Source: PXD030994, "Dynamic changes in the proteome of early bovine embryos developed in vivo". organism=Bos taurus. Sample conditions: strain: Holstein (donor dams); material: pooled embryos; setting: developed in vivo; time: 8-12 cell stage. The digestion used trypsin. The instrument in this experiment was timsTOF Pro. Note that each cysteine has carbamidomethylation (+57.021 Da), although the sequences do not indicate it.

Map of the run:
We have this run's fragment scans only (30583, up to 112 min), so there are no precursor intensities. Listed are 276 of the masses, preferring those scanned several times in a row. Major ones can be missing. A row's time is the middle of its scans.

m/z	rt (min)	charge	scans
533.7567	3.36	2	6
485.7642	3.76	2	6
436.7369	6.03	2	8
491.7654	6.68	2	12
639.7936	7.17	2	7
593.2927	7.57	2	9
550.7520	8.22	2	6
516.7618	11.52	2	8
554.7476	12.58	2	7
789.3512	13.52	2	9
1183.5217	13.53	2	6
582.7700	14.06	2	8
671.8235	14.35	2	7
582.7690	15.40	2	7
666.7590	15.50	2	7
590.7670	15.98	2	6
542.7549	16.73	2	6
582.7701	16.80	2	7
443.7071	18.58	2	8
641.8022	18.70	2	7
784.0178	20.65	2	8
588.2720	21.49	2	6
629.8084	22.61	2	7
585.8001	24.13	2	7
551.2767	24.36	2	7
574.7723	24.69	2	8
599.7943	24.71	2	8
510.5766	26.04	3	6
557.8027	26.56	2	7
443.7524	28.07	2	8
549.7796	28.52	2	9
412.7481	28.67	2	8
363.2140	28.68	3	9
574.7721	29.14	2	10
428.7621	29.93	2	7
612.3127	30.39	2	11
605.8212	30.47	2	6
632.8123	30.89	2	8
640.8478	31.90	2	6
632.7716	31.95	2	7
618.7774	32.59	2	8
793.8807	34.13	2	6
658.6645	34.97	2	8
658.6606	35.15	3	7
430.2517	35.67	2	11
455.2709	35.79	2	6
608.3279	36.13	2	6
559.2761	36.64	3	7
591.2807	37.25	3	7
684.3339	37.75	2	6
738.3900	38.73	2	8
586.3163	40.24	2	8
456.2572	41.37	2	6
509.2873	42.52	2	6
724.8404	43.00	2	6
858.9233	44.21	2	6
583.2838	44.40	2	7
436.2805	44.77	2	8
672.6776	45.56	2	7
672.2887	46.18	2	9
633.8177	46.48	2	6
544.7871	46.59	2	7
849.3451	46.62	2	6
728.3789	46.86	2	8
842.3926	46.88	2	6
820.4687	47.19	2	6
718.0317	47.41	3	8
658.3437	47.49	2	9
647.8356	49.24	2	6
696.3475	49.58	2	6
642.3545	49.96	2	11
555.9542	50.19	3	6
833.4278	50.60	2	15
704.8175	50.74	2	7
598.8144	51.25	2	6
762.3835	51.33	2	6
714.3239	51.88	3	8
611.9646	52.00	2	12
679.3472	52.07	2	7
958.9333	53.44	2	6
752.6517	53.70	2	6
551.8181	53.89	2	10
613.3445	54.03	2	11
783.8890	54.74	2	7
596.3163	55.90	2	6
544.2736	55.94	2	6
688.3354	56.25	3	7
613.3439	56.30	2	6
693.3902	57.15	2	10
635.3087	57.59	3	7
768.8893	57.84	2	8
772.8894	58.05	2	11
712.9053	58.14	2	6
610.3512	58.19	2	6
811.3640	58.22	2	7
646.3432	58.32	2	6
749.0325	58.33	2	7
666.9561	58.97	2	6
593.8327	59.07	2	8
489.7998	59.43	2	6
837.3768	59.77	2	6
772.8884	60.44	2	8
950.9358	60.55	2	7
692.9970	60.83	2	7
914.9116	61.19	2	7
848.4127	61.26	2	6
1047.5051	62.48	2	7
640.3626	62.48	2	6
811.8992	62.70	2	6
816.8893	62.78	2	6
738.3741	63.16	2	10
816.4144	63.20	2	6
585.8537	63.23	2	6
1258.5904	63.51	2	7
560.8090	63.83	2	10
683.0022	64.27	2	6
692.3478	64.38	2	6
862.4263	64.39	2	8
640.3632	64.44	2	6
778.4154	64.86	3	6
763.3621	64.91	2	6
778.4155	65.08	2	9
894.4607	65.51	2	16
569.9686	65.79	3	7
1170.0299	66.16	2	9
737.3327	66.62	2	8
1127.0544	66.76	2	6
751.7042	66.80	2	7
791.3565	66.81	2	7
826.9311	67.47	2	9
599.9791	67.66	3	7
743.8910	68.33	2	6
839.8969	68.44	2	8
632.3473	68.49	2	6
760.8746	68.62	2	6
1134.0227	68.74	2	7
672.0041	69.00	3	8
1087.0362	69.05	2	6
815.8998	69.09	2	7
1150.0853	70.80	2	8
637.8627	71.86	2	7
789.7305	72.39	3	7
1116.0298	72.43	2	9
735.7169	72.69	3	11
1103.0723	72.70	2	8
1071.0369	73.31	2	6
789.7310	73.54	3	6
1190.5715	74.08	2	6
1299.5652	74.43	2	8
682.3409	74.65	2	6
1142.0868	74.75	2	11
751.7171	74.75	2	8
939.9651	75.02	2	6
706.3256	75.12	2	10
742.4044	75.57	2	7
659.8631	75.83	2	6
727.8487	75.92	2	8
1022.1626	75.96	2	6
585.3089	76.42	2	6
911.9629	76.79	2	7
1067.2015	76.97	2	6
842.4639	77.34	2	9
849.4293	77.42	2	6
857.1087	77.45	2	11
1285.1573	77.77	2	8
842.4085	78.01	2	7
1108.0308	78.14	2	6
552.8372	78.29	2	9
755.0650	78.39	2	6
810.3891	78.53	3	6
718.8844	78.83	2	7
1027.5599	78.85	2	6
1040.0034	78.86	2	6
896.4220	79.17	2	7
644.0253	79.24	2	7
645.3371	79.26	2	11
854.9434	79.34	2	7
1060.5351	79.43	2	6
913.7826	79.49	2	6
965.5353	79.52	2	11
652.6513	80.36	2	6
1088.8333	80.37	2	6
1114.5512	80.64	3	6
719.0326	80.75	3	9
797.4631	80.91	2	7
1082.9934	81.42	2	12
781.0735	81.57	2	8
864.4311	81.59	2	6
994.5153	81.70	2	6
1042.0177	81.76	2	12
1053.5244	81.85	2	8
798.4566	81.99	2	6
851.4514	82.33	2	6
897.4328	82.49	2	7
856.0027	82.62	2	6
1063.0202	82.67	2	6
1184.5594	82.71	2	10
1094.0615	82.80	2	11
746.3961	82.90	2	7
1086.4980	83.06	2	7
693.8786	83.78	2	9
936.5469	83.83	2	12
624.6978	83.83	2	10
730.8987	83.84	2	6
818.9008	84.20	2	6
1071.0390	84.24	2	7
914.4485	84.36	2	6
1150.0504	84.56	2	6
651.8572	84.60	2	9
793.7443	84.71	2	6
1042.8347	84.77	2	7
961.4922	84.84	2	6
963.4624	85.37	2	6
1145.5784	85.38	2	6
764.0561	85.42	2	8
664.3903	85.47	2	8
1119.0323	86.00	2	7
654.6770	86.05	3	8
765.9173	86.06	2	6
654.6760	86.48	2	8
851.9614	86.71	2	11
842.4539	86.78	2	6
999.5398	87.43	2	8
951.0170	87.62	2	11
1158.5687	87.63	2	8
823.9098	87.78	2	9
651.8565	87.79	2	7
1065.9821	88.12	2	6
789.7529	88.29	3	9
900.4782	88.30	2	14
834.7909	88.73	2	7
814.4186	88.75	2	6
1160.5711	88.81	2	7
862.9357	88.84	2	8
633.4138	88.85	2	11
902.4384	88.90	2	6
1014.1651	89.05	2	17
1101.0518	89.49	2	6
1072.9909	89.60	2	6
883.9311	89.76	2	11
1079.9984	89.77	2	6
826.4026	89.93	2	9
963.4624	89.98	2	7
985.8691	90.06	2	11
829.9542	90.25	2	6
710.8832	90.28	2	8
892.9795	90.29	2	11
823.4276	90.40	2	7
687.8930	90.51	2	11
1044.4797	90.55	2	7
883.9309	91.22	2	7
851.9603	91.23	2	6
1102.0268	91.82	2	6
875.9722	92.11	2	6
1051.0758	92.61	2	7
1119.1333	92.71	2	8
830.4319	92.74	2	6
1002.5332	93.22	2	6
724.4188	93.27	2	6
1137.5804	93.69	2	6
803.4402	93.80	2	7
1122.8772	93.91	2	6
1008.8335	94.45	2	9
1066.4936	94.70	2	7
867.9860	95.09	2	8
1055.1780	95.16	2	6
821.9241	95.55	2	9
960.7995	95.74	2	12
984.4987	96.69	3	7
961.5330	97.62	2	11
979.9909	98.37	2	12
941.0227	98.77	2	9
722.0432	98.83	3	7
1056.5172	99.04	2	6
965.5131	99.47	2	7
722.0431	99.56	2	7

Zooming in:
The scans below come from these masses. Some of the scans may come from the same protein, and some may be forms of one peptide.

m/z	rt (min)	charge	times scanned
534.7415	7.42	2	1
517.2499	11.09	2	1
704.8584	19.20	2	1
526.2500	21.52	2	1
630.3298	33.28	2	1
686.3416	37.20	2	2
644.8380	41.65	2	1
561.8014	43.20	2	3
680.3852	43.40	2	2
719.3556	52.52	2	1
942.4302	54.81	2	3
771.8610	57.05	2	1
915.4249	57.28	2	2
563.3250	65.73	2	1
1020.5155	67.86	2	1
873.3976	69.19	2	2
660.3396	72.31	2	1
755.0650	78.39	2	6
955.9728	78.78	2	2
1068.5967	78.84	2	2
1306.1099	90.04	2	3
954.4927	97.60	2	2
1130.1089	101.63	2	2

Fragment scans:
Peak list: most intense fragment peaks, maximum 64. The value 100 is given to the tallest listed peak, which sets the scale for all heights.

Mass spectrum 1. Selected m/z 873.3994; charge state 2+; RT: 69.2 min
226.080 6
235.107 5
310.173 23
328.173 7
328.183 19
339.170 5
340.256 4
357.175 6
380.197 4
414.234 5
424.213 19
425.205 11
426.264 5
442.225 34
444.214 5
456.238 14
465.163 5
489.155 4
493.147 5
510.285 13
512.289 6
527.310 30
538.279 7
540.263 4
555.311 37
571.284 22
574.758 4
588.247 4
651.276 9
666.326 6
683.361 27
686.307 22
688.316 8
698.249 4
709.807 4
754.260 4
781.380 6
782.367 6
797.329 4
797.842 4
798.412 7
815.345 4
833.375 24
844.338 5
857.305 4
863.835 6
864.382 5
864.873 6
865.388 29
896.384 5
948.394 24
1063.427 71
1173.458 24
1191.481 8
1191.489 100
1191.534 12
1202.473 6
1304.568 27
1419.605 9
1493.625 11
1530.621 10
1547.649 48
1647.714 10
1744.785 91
Rank 1: VVENLQDDFDFNYK
Estimated confidence: 99%
From: a variant or close relative of Signal transducer and activator of transcription 3 (STAT3, P61635)
Peak assignments: {"y9+": 1191.489, "y8+": 1063.427, "y12+": 1547.649, "b5+": 555.311, "b4+": 442.225, "a5+": 527.310, "y10+": 1304.568, "b6+": 683.361, "y7+": 948.394, "y6+": 833.375, "y2+": 310.173, "y5+": 686.307, "y4+": 571.284, "y3+": 424.213, "b3+": 328.183, "int VENL": 456.238, "b4-NH3+": 425.205, "y12-NH3+": 1530.621, "b12-NH3+": 1419.605, "b5-NH3+": 538.279, "p-NH3++": 864.873, "int ENL": 357.175, "p-H2O++": 864.382, "b8-NH3+": 896.384, "y13-NH3++": 815.345, "y11++": 709.807}

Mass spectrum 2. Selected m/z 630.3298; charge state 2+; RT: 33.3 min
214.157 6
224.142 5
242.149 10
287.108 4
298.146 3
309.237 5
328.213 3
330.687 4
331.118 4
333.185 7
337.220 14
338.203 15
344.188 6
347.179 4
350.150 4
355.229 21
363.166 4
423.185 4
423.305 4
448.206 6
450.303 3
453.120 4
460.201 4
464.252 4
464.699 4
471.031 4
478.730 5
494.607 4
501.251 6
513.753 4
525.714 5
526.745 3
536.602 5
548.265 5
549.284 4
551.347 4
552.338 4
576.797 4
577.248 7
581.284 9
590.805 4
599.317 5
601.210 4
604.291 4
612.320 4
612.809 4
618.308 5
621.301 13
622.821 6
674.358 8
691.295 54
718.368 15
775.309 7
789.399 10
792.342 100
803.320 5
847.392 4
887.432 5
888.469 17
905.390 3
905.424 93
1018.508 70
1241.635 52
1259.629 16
Rank 1: QLLLTNEDASR
Estimated confidence: 99%
From: Sideroflexin-4 (SFXN4, Q3T0M2)
Peak assignments: {"y7+": 792.342, "y8+": 905.424, "y9+": 1018.508, "y6+": 691.295, "b3+": 355.229, "b3-NH3+": 338.203, "b3-H2O+": 337.220, "b2+": 242.149, "y7-NH3+": 775.309, "y3+": 333.185, "y5+": 577.248, "b5-NH3+": 552.338, "b5-H2O+": 551.347, "b4-H2O+": 450.303}

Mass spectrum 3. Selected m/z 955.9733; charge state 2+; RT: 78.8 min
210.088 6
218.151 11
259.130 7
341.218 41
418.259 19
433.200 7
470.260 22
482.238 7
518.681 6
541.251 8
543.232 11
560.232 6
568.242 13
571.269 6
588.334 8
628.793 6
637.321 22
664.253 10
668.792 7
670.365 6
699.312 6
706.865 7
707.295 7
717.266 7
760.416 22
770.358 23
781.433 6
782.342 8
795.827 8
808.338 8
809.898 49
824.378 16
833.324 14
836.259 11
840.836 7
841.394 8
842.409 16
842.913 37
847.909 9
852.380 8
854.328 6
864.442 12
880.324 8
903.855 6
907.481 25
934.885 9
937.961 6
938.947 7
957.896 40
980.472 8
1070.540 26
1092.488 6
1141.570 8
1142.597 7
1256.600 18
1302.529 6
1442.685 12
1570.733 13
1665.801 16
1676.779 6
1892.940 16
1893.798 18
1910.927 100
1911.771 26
Rank 1: NLLEGQDAYFNDLSLAK
Estimated confidence: 99%
From: Keratin, type I cytoskeletal 19 (KRT19, P08728) (or a close relative)
Peak assignments: {"p+": 1910.927, "b3+": 341.218, "y9+": 1070.540, "y8+": 907.481, "b7+": 770.358, "b4+": 470.260, "b6-H2O+": 637.321, "y7+": 760.416, "y4+": 418.259, "y11+": 1256.600, "y15++": 842.409, "b8-NH3+": 824.378, "y15-H2O+": 1665.801, "y14+": 1570.733, "y2+": 218.151, "b8+": 841.394, "y10+": 1141.570, "b15-NH3+": 1676.779}

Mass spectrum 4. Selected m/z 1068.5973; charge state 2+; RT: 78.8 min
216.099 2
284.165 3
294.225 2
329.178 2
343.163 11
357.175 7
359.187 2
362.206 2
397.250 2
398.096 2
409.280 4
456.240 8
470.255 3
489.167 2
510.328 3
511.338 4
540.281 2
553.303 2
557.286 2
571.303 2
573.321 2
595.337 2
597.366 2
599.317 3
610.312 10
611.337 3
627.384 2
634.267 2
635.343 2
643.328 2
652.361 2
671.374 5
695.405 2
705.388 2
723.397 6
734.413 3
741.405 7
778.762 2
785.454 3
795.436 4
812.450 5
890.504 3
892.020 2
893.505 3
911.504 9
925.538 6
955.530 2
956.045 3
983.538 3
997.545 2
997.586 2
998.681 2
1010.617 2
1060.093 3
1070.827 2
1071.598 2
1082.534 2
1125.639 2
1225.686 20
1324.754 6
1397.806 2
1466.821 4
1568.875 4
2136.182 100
Rank 1: INEVLTAAVTQASLQSIIHK
Estimated confidence: 90%
From: WW domain-containing adapter protein with coiled-coil (WAC, A0AAA9SXX9)
Peak assignments: {"p+": 2136.182, "y11+": 1225.686, "b9+": 911.504, "b4+": 456.240, "b7+": 741.405, "b3+": 357.175, "y12+": 1324.754, "y8+": 925.538, "b7-H2O+": 723.397, "b8+": 812.450, "b8-NH3+": 795.436, "y14+": 1466.821, "b9-H2O+": 893.505, "y2+": 284.165, "y17++": 890.504, "p-NH3++": 1060.093, "y4+": 510.328, "y3+": 397.250, "b6-H2O+": 652.361, "y5+": 597.366, "a3+": 329.178}

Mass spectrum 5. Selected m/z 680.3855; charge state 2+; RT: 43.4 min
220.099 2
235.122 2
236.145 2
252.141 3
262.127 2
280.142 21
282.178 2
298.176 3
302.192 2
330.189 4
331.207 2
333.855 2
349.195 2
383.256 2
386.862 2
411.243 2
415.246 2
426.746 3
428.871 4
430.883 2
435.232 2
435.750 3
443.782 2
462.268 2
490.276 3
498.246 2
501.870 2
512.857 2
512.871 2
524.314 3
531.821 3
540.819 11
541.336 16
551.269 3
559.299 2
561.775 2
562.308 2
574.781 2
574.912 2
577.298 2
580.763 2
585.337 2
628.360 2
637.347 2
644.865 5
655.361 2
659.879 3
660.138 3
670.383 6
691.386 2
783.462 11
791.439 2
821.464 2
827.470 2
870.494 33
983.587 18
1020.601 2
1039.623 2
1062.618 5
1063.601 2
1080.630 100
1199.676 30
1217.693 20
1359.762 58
Rank 1: AAHPLSIEPIGVR
Estimated confidence: 99%
From: ferroxidase (CP, A0A3Q1NJB1)
Peak assignments: {"y10+": 1080.630, "p+": 1359.762, "y8+": 870.494, "y11-H2O+": 1199.676, "b3+": 280.142, "y11+": 1217.693, "y9+": 983.587, "y5+": 541.336, "y7+": 783.462, "y10++": 540.819, "y6+": 670.383, "y10-H2O+": 1062.618, "y12++": 644.865, "b5+": 490.276, "a3+": 252.141, "y8-H2O++": 426.746, "y10-H2O++": 531.821, "y5-NH3+": 524.314, "y8++": 435.750, "b6-H2O+": 559.299, "y10-NH3+": 1063.601, "b3-H2O+": 262.127, "int PLSIEP": 637.347, "int HPLS": 435.232, "b6+": 577.298, "y3+": 331.207}

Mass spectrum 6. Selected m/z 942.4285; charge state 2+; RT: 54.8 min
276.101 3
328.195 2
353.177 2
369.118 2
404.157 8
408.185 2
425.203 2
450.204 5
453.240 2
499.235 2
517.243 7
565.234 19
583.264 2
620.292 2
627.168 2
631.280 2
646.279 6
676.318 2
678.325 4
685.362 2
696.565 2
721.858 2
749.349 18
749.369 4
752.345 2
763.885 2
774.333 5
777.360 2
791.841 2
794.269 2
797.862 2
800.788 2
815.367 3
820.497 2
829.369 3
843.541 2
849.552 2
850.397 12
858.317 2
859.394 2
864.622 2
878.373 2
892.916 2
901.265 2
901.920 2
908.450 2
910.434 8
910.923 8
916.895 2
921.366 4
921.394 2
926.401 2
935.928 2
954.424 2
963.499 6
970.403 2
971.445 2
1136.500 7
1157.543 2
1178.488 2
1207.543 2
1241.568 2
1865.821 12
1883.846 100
Rank 1: MQQLEQM[Dioxidation]LTALDQM[Oxidation]R
Estimated confidence: 50%
Other contenders: M[Dioxidation]QQLEQMLTALDQM[Oxidation]R (confidence 35%)
Localization is not certain.
From: Signal transducer and activator of transcription 3 (STAT3, P61635)
Peak assignments under the best match: {"y4+": 565.234, "y7+": 850.397, "p-CH4SO++": 910.434, "y8+": 963.499, "y3+": 450.204, "y5+": 678.325, "y6+": 749.369, "y6-CH4SO+": 685.362, "b7+": 921.394}

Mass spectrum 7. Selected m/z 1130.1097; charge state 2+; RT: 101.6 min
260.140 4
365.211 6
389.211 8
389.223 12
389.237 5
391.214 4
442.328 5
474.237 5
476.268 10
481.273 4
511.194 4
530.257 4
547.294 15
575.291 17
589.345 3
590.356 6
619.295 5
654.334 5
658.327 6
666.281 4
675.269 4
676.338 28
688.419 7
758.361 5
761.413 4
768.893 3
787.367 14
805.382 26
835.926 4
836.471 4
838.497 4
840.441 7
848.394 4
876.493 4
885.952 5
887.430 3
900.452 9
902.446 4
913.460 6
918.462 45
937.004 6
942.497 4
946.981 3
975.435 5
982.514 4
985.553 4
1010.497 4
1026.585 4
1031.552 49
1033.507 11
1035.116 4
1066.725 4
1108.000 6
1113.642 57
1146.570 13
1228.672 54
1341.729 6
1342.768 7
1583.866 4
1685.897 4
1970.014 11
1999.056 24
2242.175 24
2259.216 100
Rank 1: FLQWTELLDPTNLVLSIEK
Estimated confidence: 99%
From: Sideroflexin-4 (SFXN4, Q3T0M2)
Peak assignments: {"p+": 2259.216, "y10+": 1113.642, "y11+": 1228.672, "b8+": 1031.552, "b7+": 918.462, "b5+": 676.338, "b6+": 805.382, "y17+": 1999.056, "b4+": 575.291, "a4+": 547.294, "b6-H2O+": 787.367, "b9+": 1146.570, "y4+": 476.268, "b7-H2O+": 900.452, "b3+": 389.211, "y6+": 688.419, "b5-H2O+": 658.327, "y12+": 1341.729, "y3+": 389.237, "int WTEL": 530.257, "y14+": 1583.866, "y5+": 589.345}

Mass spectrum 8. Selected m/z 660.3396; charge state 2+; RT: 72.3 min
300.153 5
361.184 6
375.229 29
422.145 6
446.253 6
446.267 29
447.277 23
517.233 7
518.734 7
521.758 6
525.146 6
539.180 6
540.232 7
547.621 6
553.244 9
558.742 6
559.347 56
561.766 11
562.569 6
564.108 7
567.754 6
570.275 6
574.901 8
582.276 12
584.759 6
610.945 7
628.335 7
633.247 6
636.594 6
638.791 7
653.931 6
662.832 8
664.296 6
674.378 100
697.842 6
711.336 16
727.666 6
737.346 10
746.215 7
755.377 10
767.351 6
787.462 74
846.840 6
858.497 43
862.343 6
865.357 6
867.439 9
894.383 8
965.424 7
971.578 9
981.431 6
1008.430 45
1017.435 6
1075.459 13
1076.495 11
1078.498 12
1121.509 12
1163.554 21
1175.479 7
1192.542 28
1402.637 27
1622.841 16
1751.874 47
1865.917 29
Rank 1: none found

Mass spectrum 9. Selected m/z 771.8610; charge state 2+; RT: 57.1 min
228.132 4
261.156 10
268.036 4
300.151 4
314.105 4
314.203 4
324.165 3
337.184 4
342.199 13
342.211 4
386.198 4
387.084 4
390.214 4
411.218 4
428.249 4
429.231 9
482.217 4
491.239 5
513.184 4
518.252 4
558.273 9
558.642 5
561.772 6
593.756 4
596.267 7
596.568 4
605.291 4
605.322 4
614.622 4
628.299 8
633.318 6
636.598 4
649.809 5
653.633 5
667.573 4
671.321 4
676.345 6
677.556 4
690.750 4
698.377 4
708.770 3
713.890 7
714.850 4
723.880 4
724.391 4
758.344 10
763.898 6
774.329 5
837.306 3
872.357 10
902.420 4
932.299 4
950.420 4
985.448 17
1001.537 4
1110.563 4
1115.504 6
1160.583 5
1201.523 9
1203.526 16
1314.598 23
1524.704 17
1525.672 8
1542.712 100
Rank 1: DLLSELDEHTENK
Estimated confidence: 99%
From: Sentan (SNTN, Q0P561)
Peak assignments: {"p+": 1542.712, "y11+": 1314.598, "y8+": 985.448, "b3+": 342.199, "y2+": 261.156, "y7+": 872.357, "b4+": 429.231, "y10+": 1201.523, "b5+": 558.273, "y5+": 628.299, "y4+": 491.239, "a3+": 314.203, "b4-H2O+": 411.218}

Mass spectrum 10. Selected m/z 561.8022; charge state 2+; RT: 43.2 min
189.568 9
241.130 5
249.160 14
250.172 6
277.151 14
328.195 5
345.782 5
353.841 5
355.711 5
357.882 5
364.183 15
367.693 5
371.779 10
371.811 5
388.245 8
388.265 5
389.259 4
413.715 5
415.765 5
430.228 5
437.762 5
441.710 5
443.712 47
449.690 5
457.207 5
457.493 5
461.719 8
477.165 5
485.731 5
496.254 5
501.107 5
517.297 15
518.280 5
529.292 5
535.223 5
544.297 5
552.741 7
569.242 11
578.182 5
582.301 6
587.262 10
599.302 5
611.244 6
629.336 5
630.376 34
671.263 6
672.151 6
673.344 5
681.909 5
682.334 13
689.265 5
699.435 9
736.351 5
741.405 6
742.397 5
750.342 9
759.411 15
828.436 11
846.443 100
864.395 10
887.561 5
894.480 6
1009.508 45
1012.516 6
Rank 1: LYSEIEQLK
Estimated confidence: 99%
From: SHC SH2 domain-binding protein 1 (SHCBP1, E1B738)
Peak assignments: {"y7+": 846.443, "y8+": 1009.508, "y5+": 630.376, "y4+": 517.297, "b3+": 364.183, "y6+": 759.411, "a2+": 249.160, "b2+": 277.151, "y7-H2O+": 828.436, "y3+": 388.245, "y6-H2O+": 741.405, "y6-NH3+": 742.397, "y8-H2O++": 496.254}

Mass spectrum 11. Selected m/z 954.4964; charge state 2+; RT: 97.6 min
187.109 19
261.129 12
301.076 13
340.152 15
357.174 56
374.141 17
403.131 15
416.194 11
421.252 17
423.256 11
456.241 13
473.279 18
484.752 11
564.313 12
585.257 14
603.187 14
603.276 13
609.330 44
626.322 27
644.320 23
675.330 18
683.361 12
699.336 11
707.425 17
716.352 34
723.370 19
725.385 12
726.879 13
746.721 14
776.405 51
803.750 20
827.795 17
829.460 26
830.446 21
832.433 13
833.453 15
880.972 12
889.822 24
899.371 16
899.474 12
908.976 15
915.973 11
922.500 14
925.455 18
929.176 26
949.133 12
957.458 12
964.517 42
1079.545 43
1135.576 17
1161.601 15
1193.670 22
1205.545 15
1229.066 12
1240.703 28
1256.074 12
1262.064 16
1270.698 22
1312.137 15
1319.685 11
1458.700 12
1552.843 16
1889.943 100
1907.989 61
Rank 1: DQLVM[Oxidation]LLDQINSTFVR
Estimated confidence: 99%
From: Ubiquitin protein ligase E3 component n-recognin 4 (UBR4, A0AAA9TU63)
Peak assignments: {"b3+": 357.174, "y13++": 776.405, "y5+": 609.330, "y9+": 1079.545, "y8+": 964.517, "b6+": 716.352, "y6+": 723.370, "y3+": 421.252, "b3-NH3+": 340.152, "b5-H2O+": 585.257, "b4+": 456.241, "y12++": 726.879, "b5+": 603.276, "b6-NH3+": 699.336}

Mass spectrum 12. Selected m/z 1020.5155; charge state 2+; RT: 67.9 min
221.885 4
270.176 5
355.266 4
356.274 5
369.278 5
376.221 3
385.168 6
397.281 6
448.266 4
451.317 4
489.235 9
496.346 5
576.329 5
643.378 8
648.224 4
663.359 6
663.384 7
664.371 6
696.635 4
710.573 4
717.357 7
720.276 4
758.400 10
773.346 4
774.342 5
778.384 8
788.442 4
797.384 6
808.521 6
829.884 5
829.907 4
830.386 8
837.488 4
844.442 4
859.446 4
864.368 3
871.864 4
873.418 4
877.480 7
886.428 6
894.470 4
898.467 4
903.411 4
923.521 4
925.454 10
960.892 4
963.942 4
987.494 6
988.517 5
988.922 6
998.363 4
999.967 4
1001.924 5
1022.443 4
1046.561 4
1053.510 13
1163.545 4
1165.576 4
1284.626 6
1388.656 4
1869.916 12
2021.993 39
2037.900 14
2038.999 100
Rank 1: VAVLLM[Oxidation]DTQGAFDSQSTIK
Estimated confidence: 99%
From: Atlastin GTPase 2 (ATL2, A0AAA9RX89)
Peak assignments: {"y10+": 1053.510, "y17+": 1869.916, "y8+": 925.454, "b7+": 758.400, "y7+": 778.384, "b6+": 643.378, "y6+": 663.359, "b5+": 496.346, "y5+": 576.329, "b3+": 270.176, "b8+": 859.446, "y4+": 448.266, "y11-H2O+": 1163.545}

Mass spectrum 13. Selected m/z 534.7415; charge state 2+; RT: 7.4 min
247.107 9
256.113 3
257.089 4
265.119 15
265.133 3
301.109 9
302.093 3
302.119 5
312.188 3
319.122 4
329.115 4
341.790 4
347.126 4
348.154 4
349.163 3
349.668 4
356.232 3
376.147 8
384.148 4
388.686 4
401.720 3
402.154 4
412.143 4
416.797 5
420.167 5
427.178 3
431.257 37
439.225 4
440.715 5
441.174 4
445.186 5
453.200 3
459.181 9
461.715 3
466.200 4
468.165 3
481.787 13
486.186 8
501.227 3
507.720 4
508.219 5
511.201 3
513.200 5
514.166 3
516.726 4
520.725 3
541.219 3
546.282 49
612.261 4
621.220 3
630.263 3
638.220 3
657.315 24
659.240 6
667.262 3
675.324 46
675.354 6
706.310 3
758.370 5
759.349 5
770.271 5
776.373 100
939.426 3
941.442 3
Rank 1: EYTEDGQVK
Estimated confidence: 99%
From: TMEM43 protein (TMEM43, A6QQR5)
Peak assignments: {"y7+": 776.373, "y5+": 546.282, "y6+": 675.324, "y4+": 431.257, "y6-H2O+": 657.315, "a2+": 265.119, "int DGQ": 301.109, "b3-H2O+": 376.147, "y7-NH3+": 759.349, "y7-H2O+": 758.370, "y7++": 388.686, "b5+": 638.220, "y5-NH3++": 265.133, "y8-NH3++": 461.715, "int EDG": 302.093, "y8+": 939.426}

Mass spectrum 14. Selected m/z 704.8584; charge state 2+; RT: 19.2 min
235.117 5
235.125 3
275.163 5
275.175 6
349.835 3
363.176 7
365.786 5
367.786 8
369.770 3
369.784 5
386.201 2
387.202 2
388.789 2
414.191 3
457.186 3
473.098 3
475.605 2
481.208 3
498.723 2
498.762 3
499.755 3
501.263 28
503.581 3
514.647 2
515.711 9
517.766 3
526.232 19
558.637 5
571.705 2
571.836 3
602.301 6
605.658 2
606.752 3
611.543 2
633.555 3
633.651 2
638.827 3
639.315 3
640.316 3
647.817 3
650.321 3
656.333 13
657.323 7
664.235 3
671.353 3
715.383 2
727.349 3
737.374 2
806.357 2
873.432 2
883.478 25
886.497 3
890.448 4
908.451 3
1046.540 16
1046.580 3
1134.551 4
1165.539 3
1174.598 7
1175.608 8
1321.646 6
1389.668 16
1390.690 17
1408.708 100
Rank 1: PHQYPALTPEQK
Estimated confidence: 99%
From: Fructose-bisphosphate aldolase (ALDOA, A0ABI0NJ70)
Peak assignments: {"p+": 1408.708, "y4+": 501.263, "y8+": 883.478, "b4+": 526.232, "y9+": 1046.540, "y11++": 656.333, "y10+ iso1": 1175.608, "y10+": 1174.598, "b3+": 363.176, "y5+": 602.301, "b2+": 235.117, "b8-H2O+": 890.448, "b10+": 1134.551, "y11-NH3++": 647.817, "b8+": 908.451, "y3-H2O+": 386.201, "y6+": 715.383}

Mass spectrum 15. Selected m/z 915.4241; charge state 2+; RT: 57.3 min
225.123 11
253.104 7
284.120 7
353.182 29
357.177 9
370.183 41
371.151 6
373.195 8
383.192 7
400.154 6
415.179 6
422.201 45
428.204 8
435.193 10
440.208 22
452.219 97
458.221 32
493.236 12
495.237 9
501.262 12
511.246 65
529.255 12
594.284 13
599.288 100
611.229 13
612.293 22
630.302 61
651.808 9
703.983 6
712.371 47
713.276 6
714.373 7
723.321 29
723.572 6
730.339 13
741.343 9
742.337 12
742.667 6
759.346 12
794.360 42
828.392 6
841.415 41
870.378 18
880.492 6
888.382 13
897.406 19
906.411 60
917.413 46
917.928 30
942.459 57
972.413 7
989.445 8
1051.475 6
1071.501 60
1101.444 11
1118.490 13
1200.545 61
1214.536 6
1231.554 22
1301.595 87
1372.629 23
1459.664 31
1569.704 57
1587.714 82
Rank 1: EIQSATEETELFYNR
Estimated confidence: 99%
From: Sideroflexin-4 (SFXN4, Q3T0M2)
Peak assignments: {"y4+": 599.288, "y3+": 452.219, "y10+": 1301.595, "y13+": 1587.714, "b5-H2O+": 511.246, "b6+": 630.302, "y9+": 1200.545, "y8+": 1071.501, "p-H2O++": 906.411, "y13-H2O+": 1569.704, "y7+": 942.459, "y5+": 712.371, "y13++": 794.360, "y6+": 841.415, "b4+": 458.221, "y12+": 1459.664, "b3-H2O+": 353.182, "y11+": 1372.629, "b4-H2O+": 440.208, "b6-H2O+": 612.293, "b11+": 1231.554, "b8-H2O+": 870.378, "b10+": 1118.490, "y12++": 730.339, "b8+": 888.382, "a5+": 501.262, "b5+": 529.255, "b7+": 759.346, "b2-H2O+": 225.123, "b10-NH3+": 1101.444, "y3-NH3+": 435.193, "b7-H2O+": 741.343, "b9+": 989.445, "b9-NH3+": 972.413, "b11-NH3+": 1214.536}

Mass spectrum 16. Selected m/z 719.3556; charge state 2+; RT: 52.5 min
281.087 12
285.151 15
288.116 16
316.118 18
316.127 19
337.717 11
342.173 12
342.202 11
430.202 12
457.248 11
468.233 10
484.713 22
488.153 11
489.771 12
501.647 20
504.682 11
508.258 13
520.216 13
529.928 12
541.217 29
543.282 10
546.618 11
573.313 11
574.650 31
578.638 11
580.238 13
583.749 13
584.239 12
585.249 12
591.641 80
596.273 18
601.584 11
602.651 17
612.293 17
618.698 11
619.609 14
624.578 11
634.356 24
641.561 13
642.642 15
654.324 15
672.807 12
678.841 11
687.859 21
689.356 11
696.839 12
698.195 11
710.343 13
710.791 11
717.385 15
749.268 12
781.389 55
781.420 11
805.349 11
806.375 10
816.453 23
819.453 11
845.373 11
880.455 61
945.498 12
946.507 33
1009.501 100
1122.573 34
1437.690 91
Rank 1: SGGNLEVM[Oxidation]GLM[Oxidation]LGK
Estimated confidence: 90%
From: COP9 signalosome complex subunit 5 (COPS5, F1MBP8)
Peak assignments: {"y9+": 1009.501, "p+": 1437.690, "y8+": 880.455, "y7+": 781.389, "y10+": 1122.573, "b6-NH3+": 541.217, "y6+": 634.356, "b4+": 316.127, "p-H2O++": 710.343, "int GGNL": 342.173, "y9-CH4SO+": 945.498, "int LEV": 342.202}

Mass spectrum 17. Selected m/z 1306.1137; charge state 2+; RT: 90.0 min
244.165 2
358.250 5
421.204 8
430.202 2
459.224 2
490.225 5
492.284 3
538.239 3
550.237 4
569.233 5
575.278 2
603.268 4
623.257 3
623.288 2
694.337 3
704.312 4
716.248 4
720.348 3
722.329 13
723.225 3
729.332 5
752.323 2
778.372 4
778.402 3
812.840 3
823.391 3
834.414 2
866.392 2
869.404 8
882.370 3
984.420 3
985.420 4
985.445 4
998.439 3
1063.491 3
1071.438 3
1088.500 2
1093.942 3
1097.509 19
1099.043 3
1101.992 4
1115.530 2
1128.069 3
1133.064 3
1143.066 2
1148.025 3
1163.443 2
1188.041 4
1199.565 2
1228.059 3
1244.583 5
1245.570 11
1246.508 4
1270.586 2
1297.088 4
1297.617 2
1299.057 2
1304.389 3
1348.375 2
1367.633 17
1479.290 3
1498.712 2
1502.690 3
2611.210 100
Rank 1: GVYTSDVFDLFPGTYQTVEM[Oxidation]TPK
Estimated confidence: 99%
From: ferroxidase (CP, A0A3Q1NJB1)
Peak assignments: {"p+": 2611.210, "b10+": 1097.509, "y12+": 1367.633, "b7+": 722.329, "b4+": 421.204, "b8+": 869.404, "b11+": 1244.583, "b5-H2O+": 490.225, "p-H2O++": 1297.088, "b9+ iso1": 985.420, "y5-H2O+": 603.268, "b7-H2O+": 704.312, "y21++": 1228.059, "b9+": 984.420, "y6+": 720.348, "b6+": 623.257, "a7+": 694.337, "y2+": 244.165, "p-NH3++": 1297.617, "y11+": 1270.586}

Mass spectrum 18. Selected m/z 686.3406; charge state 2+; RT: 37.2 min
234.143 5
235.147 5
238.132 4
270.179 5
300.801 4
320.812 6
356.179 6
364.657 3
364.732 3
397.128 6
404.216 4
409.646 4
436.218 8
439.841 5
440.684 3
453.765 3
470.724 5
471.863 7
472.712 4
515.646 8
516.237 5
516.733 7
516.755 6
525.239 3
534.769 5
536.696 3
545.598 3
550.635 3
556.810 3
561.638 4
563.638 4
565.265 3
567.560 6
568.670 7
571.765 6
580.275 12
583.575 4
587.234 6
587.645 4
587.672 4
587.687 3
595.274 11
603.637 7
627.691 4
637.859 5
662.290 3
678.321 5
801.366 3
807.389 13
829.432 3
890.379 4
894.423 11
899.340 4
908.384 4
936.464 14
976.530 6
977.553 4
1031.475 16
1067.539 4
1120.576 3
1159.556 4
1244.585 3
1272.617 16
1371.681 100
Rank 1: VLGAHSLEEMASK
Estimated confidence: 90%
From: 6-phosphogluconate dehydrogenase, decarboxylating (PGD, A0A3S5ZPM3)
Peak assignments: {"p+": 1371.681, "y12+": 1272.617, "y9+": 1031.475, "b9+": 936.464, "y7+": 807.389, "y11++": 580.275, "y8+": 894.423, "y4+": 436.218, "y11-NH3++": 571.765, "y9++": 516.237, "b3+": 270.179, "y2+": 234.143, "b8++": 404.216, "b10+": 1067.539, "y11+": 1159.556, "y5+": 565.265}

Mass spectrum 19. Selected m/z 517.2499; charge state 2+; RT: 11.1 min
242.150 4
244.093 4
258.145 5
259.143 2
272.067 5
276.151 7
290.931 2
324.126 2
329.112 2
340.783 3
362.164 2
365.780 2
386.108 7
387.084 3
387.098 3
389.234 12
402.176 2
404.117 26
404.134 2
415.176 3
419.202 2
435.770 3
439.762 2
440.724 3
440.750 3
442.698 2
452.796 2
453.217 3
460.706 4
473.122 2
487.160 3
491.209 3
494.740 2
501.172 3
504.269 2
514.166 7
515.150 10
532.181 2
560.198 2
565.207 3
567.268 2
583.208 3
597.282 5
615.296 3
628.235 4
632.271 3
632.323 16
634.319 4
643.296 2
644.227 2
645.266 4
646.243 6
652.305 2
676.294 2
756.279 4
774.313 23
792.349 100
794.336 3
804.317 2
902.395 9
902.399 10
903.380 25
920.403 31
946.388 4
Rank 1: IQCNELEK
Estimated confidence: 99%
From: Sideroflexin-4 (SFXN4, Q3T0M2)
Peak assignments: {"y6+": 792.349, "y7+": 920.403, "int CNE": 404.117, "y7-NH3+": 903.380, "y5+": 632.323, "y3+": 389.234, "y7-H2O+": 902.399, "y2+": 276.151, "int CNE-H2O": 386.108, "y2-H2O+": 258.145, "b5+": 645.266, "y7++": 460.706, "b5-NH3+": 628.235, "int NE": 244.093, "b2+": 242.150, "y5-NH3+": 615.296, "b3+": 402.176}

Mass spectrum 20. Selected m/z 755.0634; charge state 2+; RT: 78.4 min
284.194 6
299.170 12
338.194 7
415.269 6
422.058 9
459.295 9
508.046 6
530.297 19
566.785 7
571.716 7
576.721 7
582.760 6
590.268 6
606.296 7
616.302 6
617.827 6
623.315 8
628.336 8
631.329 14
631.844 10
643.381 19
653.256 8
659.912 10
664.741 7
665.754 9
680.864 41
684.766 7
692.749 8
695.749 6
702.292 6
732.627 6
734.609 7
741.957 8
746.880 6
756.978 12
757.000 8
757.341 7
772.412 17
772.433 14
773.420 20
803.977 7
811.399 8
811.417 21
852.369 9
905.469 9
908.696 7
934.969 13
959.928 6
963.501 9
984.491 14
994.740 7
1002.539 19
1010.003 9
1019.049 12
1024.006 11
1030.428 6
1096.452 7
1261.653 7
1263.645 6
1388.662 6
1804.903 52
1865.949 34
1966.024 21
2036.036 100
Rank 1: unidentified

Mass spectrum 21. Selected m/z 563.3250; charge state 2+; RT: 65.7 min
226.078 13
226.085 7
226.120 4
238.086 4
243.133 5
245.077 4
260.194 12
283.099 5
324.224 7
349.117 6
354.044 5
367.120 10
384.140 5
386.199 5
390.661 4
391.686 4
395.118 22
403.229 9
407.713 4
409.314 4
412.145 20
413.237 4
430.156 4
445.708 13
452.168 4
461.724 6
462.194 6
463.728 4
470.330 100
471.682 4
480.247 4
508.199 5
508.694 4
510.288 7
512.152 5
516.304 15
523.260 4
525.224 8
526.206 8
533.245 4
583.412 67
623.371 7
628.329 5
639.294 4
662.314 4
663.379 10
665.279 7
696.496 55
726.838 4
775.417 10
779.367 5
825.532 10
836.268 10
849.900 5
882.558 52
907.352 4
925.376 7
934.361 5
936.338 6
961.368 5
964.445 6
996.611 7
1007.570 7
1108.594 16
Rank 1: ENGELLPILK
Estimated confidence: 99%
From: Glutaredoxin-3 (GLRX3, Q58DA7)
Peak assignments: {"y4+": 470.330, "y5+": 583.412, "y6+": 696.496, "y8+": 882.558, "b4-H2O+": 412.145, "b2-H2O+": 226.078, "y2+": 260.194, "y7+": 825.532, "b5-H2O+": 525.224, "b5-NH3+": 526.206, "int LLP": 324.224, "b3-H2O+": 283.099, "int EL": 243.133, "int GELL": 413.237, "b6-NH3+": 639.294, "b4+": 430.156}

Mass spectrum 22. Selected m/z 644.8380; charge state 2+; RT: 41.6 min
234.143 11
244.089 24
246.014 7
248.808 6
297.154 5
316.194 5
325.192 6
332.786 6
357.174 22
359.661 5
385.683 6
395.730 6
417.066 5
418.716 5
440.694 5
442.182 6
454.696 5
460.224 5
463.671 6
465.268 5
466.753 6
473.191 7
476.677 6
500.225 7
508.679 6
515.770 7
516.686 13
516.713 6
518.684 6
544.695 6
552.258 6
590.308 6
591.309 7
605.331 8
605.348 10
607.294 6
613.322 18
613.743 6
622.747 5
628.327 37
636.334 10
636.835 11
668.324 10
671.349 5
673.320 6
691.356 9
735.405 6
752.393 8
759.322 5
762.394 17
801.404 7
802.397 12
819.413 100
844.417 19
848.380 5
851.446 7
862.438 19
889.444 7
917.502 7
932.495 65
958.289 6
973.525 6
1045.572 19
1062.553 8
Rank 1: DQILGATIENSK
Estimated confidence: 99%
From: Keratin, type I cytoskeletal 19 (KRT19, P08728) (or a close relative)
Peak assignments: {"y8+": 819.413, "y9+": 932.495, "b2+": 244.089, "b3+": 357.174, "y10+": 1045.572, "y7+": 762.394, "y2+": 234.143, "y6+": 691.356, "y8-H2O+": 801.404, "y5+": 590.308, "y9++": 466.753}

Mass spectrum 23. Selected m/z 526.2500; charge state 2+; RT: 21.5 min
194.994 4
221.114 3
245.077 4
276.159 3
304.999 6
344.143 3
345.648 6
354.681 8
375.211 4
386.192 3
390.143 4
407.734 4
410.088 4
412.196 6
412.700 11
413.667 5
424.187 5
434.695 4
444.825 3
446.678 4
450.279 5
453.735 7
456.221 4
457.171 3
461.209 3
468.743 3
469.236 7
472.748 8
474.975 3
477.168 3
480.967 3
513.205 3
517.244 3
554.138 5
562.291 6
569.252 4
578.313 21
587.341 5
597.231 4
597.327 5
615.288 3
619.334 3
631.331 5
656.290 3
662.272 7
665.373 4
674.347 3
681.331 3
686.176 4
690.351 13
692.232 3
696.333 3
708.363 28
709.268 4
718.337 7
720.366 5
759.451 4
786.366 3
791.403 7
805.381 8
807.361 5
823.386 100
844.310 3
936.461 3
Rank 1: DIDEEFKR
Estimated confidence: 95%
From: Atlastin GTPase 2 (ATL2, A0AAA9RX89)
Peak assignments: {"y6+": 823.386, "y5+": 708.363, "y5-H2O+": 690.351, "y6-H2O+": 805.381, "y5++": 354.681, "y6++": 412.196, "y4-NH3+": 562.291, "y3+": 450.279, "int DE": 245.077, "p-H2O++": 517.244, "y7++": 468.743, "y7+": 936.461, "b3+": 344.143}

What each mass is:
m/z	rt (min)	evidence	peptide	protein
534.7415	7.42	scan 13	EYTEDGQVK	TMEM43
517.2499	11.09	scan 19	IQCNELEK	SFXN4
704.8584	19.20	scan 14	PHQYPALTPEQK	ALDOA
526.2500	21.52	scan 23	DIDEEFKR	ATL2
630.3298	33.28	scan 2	QLLLTNEDASR	SFXN4
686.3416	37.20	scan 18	VLGAHSLEEMASK	PGD
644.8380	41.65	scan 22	DQILGATIENSK	KRT19 (or a close relative)
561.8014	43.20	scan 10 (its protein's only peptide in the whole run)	LYSEIEQLK	SHCBP1 (rests on one peptide)
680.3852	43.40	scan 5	AAHPLSIEPIGVR	ferroxidase (A0A3Q1NJB1)
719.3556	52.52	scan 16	SGGNLEVM[Oxidation]GLM[Oxidation]LGK	COPS5
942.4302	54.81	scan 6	MQQLEQM[Dioxidation]LTALDQM[Oxidation]R (site uncertain)	STAT3
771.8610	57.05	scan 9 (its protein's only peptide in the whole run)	DLLSELDEHTENK	SNTN (rests on one peptide)
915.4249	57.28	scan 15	EIQSATEETELFYNR	SFXN4
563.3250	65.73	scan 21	ENGELLPILK	GLRX3
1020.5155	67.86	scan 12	VAVLLM[Oxidation]DTQGAFDSQSTIK	ATL2
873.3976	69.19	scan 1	VVENLQDDFDFNYK	a variant or close relative of STAT3
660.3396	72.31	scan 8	unknown	-
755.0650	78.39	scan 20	unknown	-
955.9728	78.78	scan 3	NLLEGQDAYFNDLSLAK	KRT19 (or a close relative)
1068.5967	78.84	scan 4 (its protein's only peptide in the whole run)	INEVLTAAVTQASLQSIIHK	WAC (rests on one peptide)
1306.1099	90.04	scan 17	GVYTSDVFDLFPGTYQTVEM[Oxidation]TPK	ferroxidase (A0A3Q1NJB1)
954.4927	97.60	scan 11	DQLVM[Oxidation]LLDQINSTFVR	UBR4
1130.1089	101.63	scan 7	FLQWTELLDPTNLVLSIEK	SFXN4

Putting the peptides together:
- Scans 1 and 6: 2 peptides of Signal transducer and activator of transcription 3 (STAT3, P61635) or of its close relatives.
- Scans 2, 7, 15 and 19: 4 peptides of Sideroflexin-4 (SFXN4, Q3T0M2). These scans cover residues 19-37, 43-53 and 289-311 of its 313 residues.
- Scans 3 and 22: 2 peptides of Keratin, type I cytoskeletal 19 (KRT19, P08728). These scans cover residues 138-149 and 381-397 of its 399 residues.
- Scans 5 and 17: 2 peptides of ferroxidase (CP, A0A3Q1NJB1). These scans cover residues 468-480 and 1004-1026 of its 1060 residues.
- Scans 12 and 23: 2 peptides of Atlastin GTPase 2 (ATL2, A0AAA9RX89). These scans cover residues 167-185 and 315-322 of its 624 residues.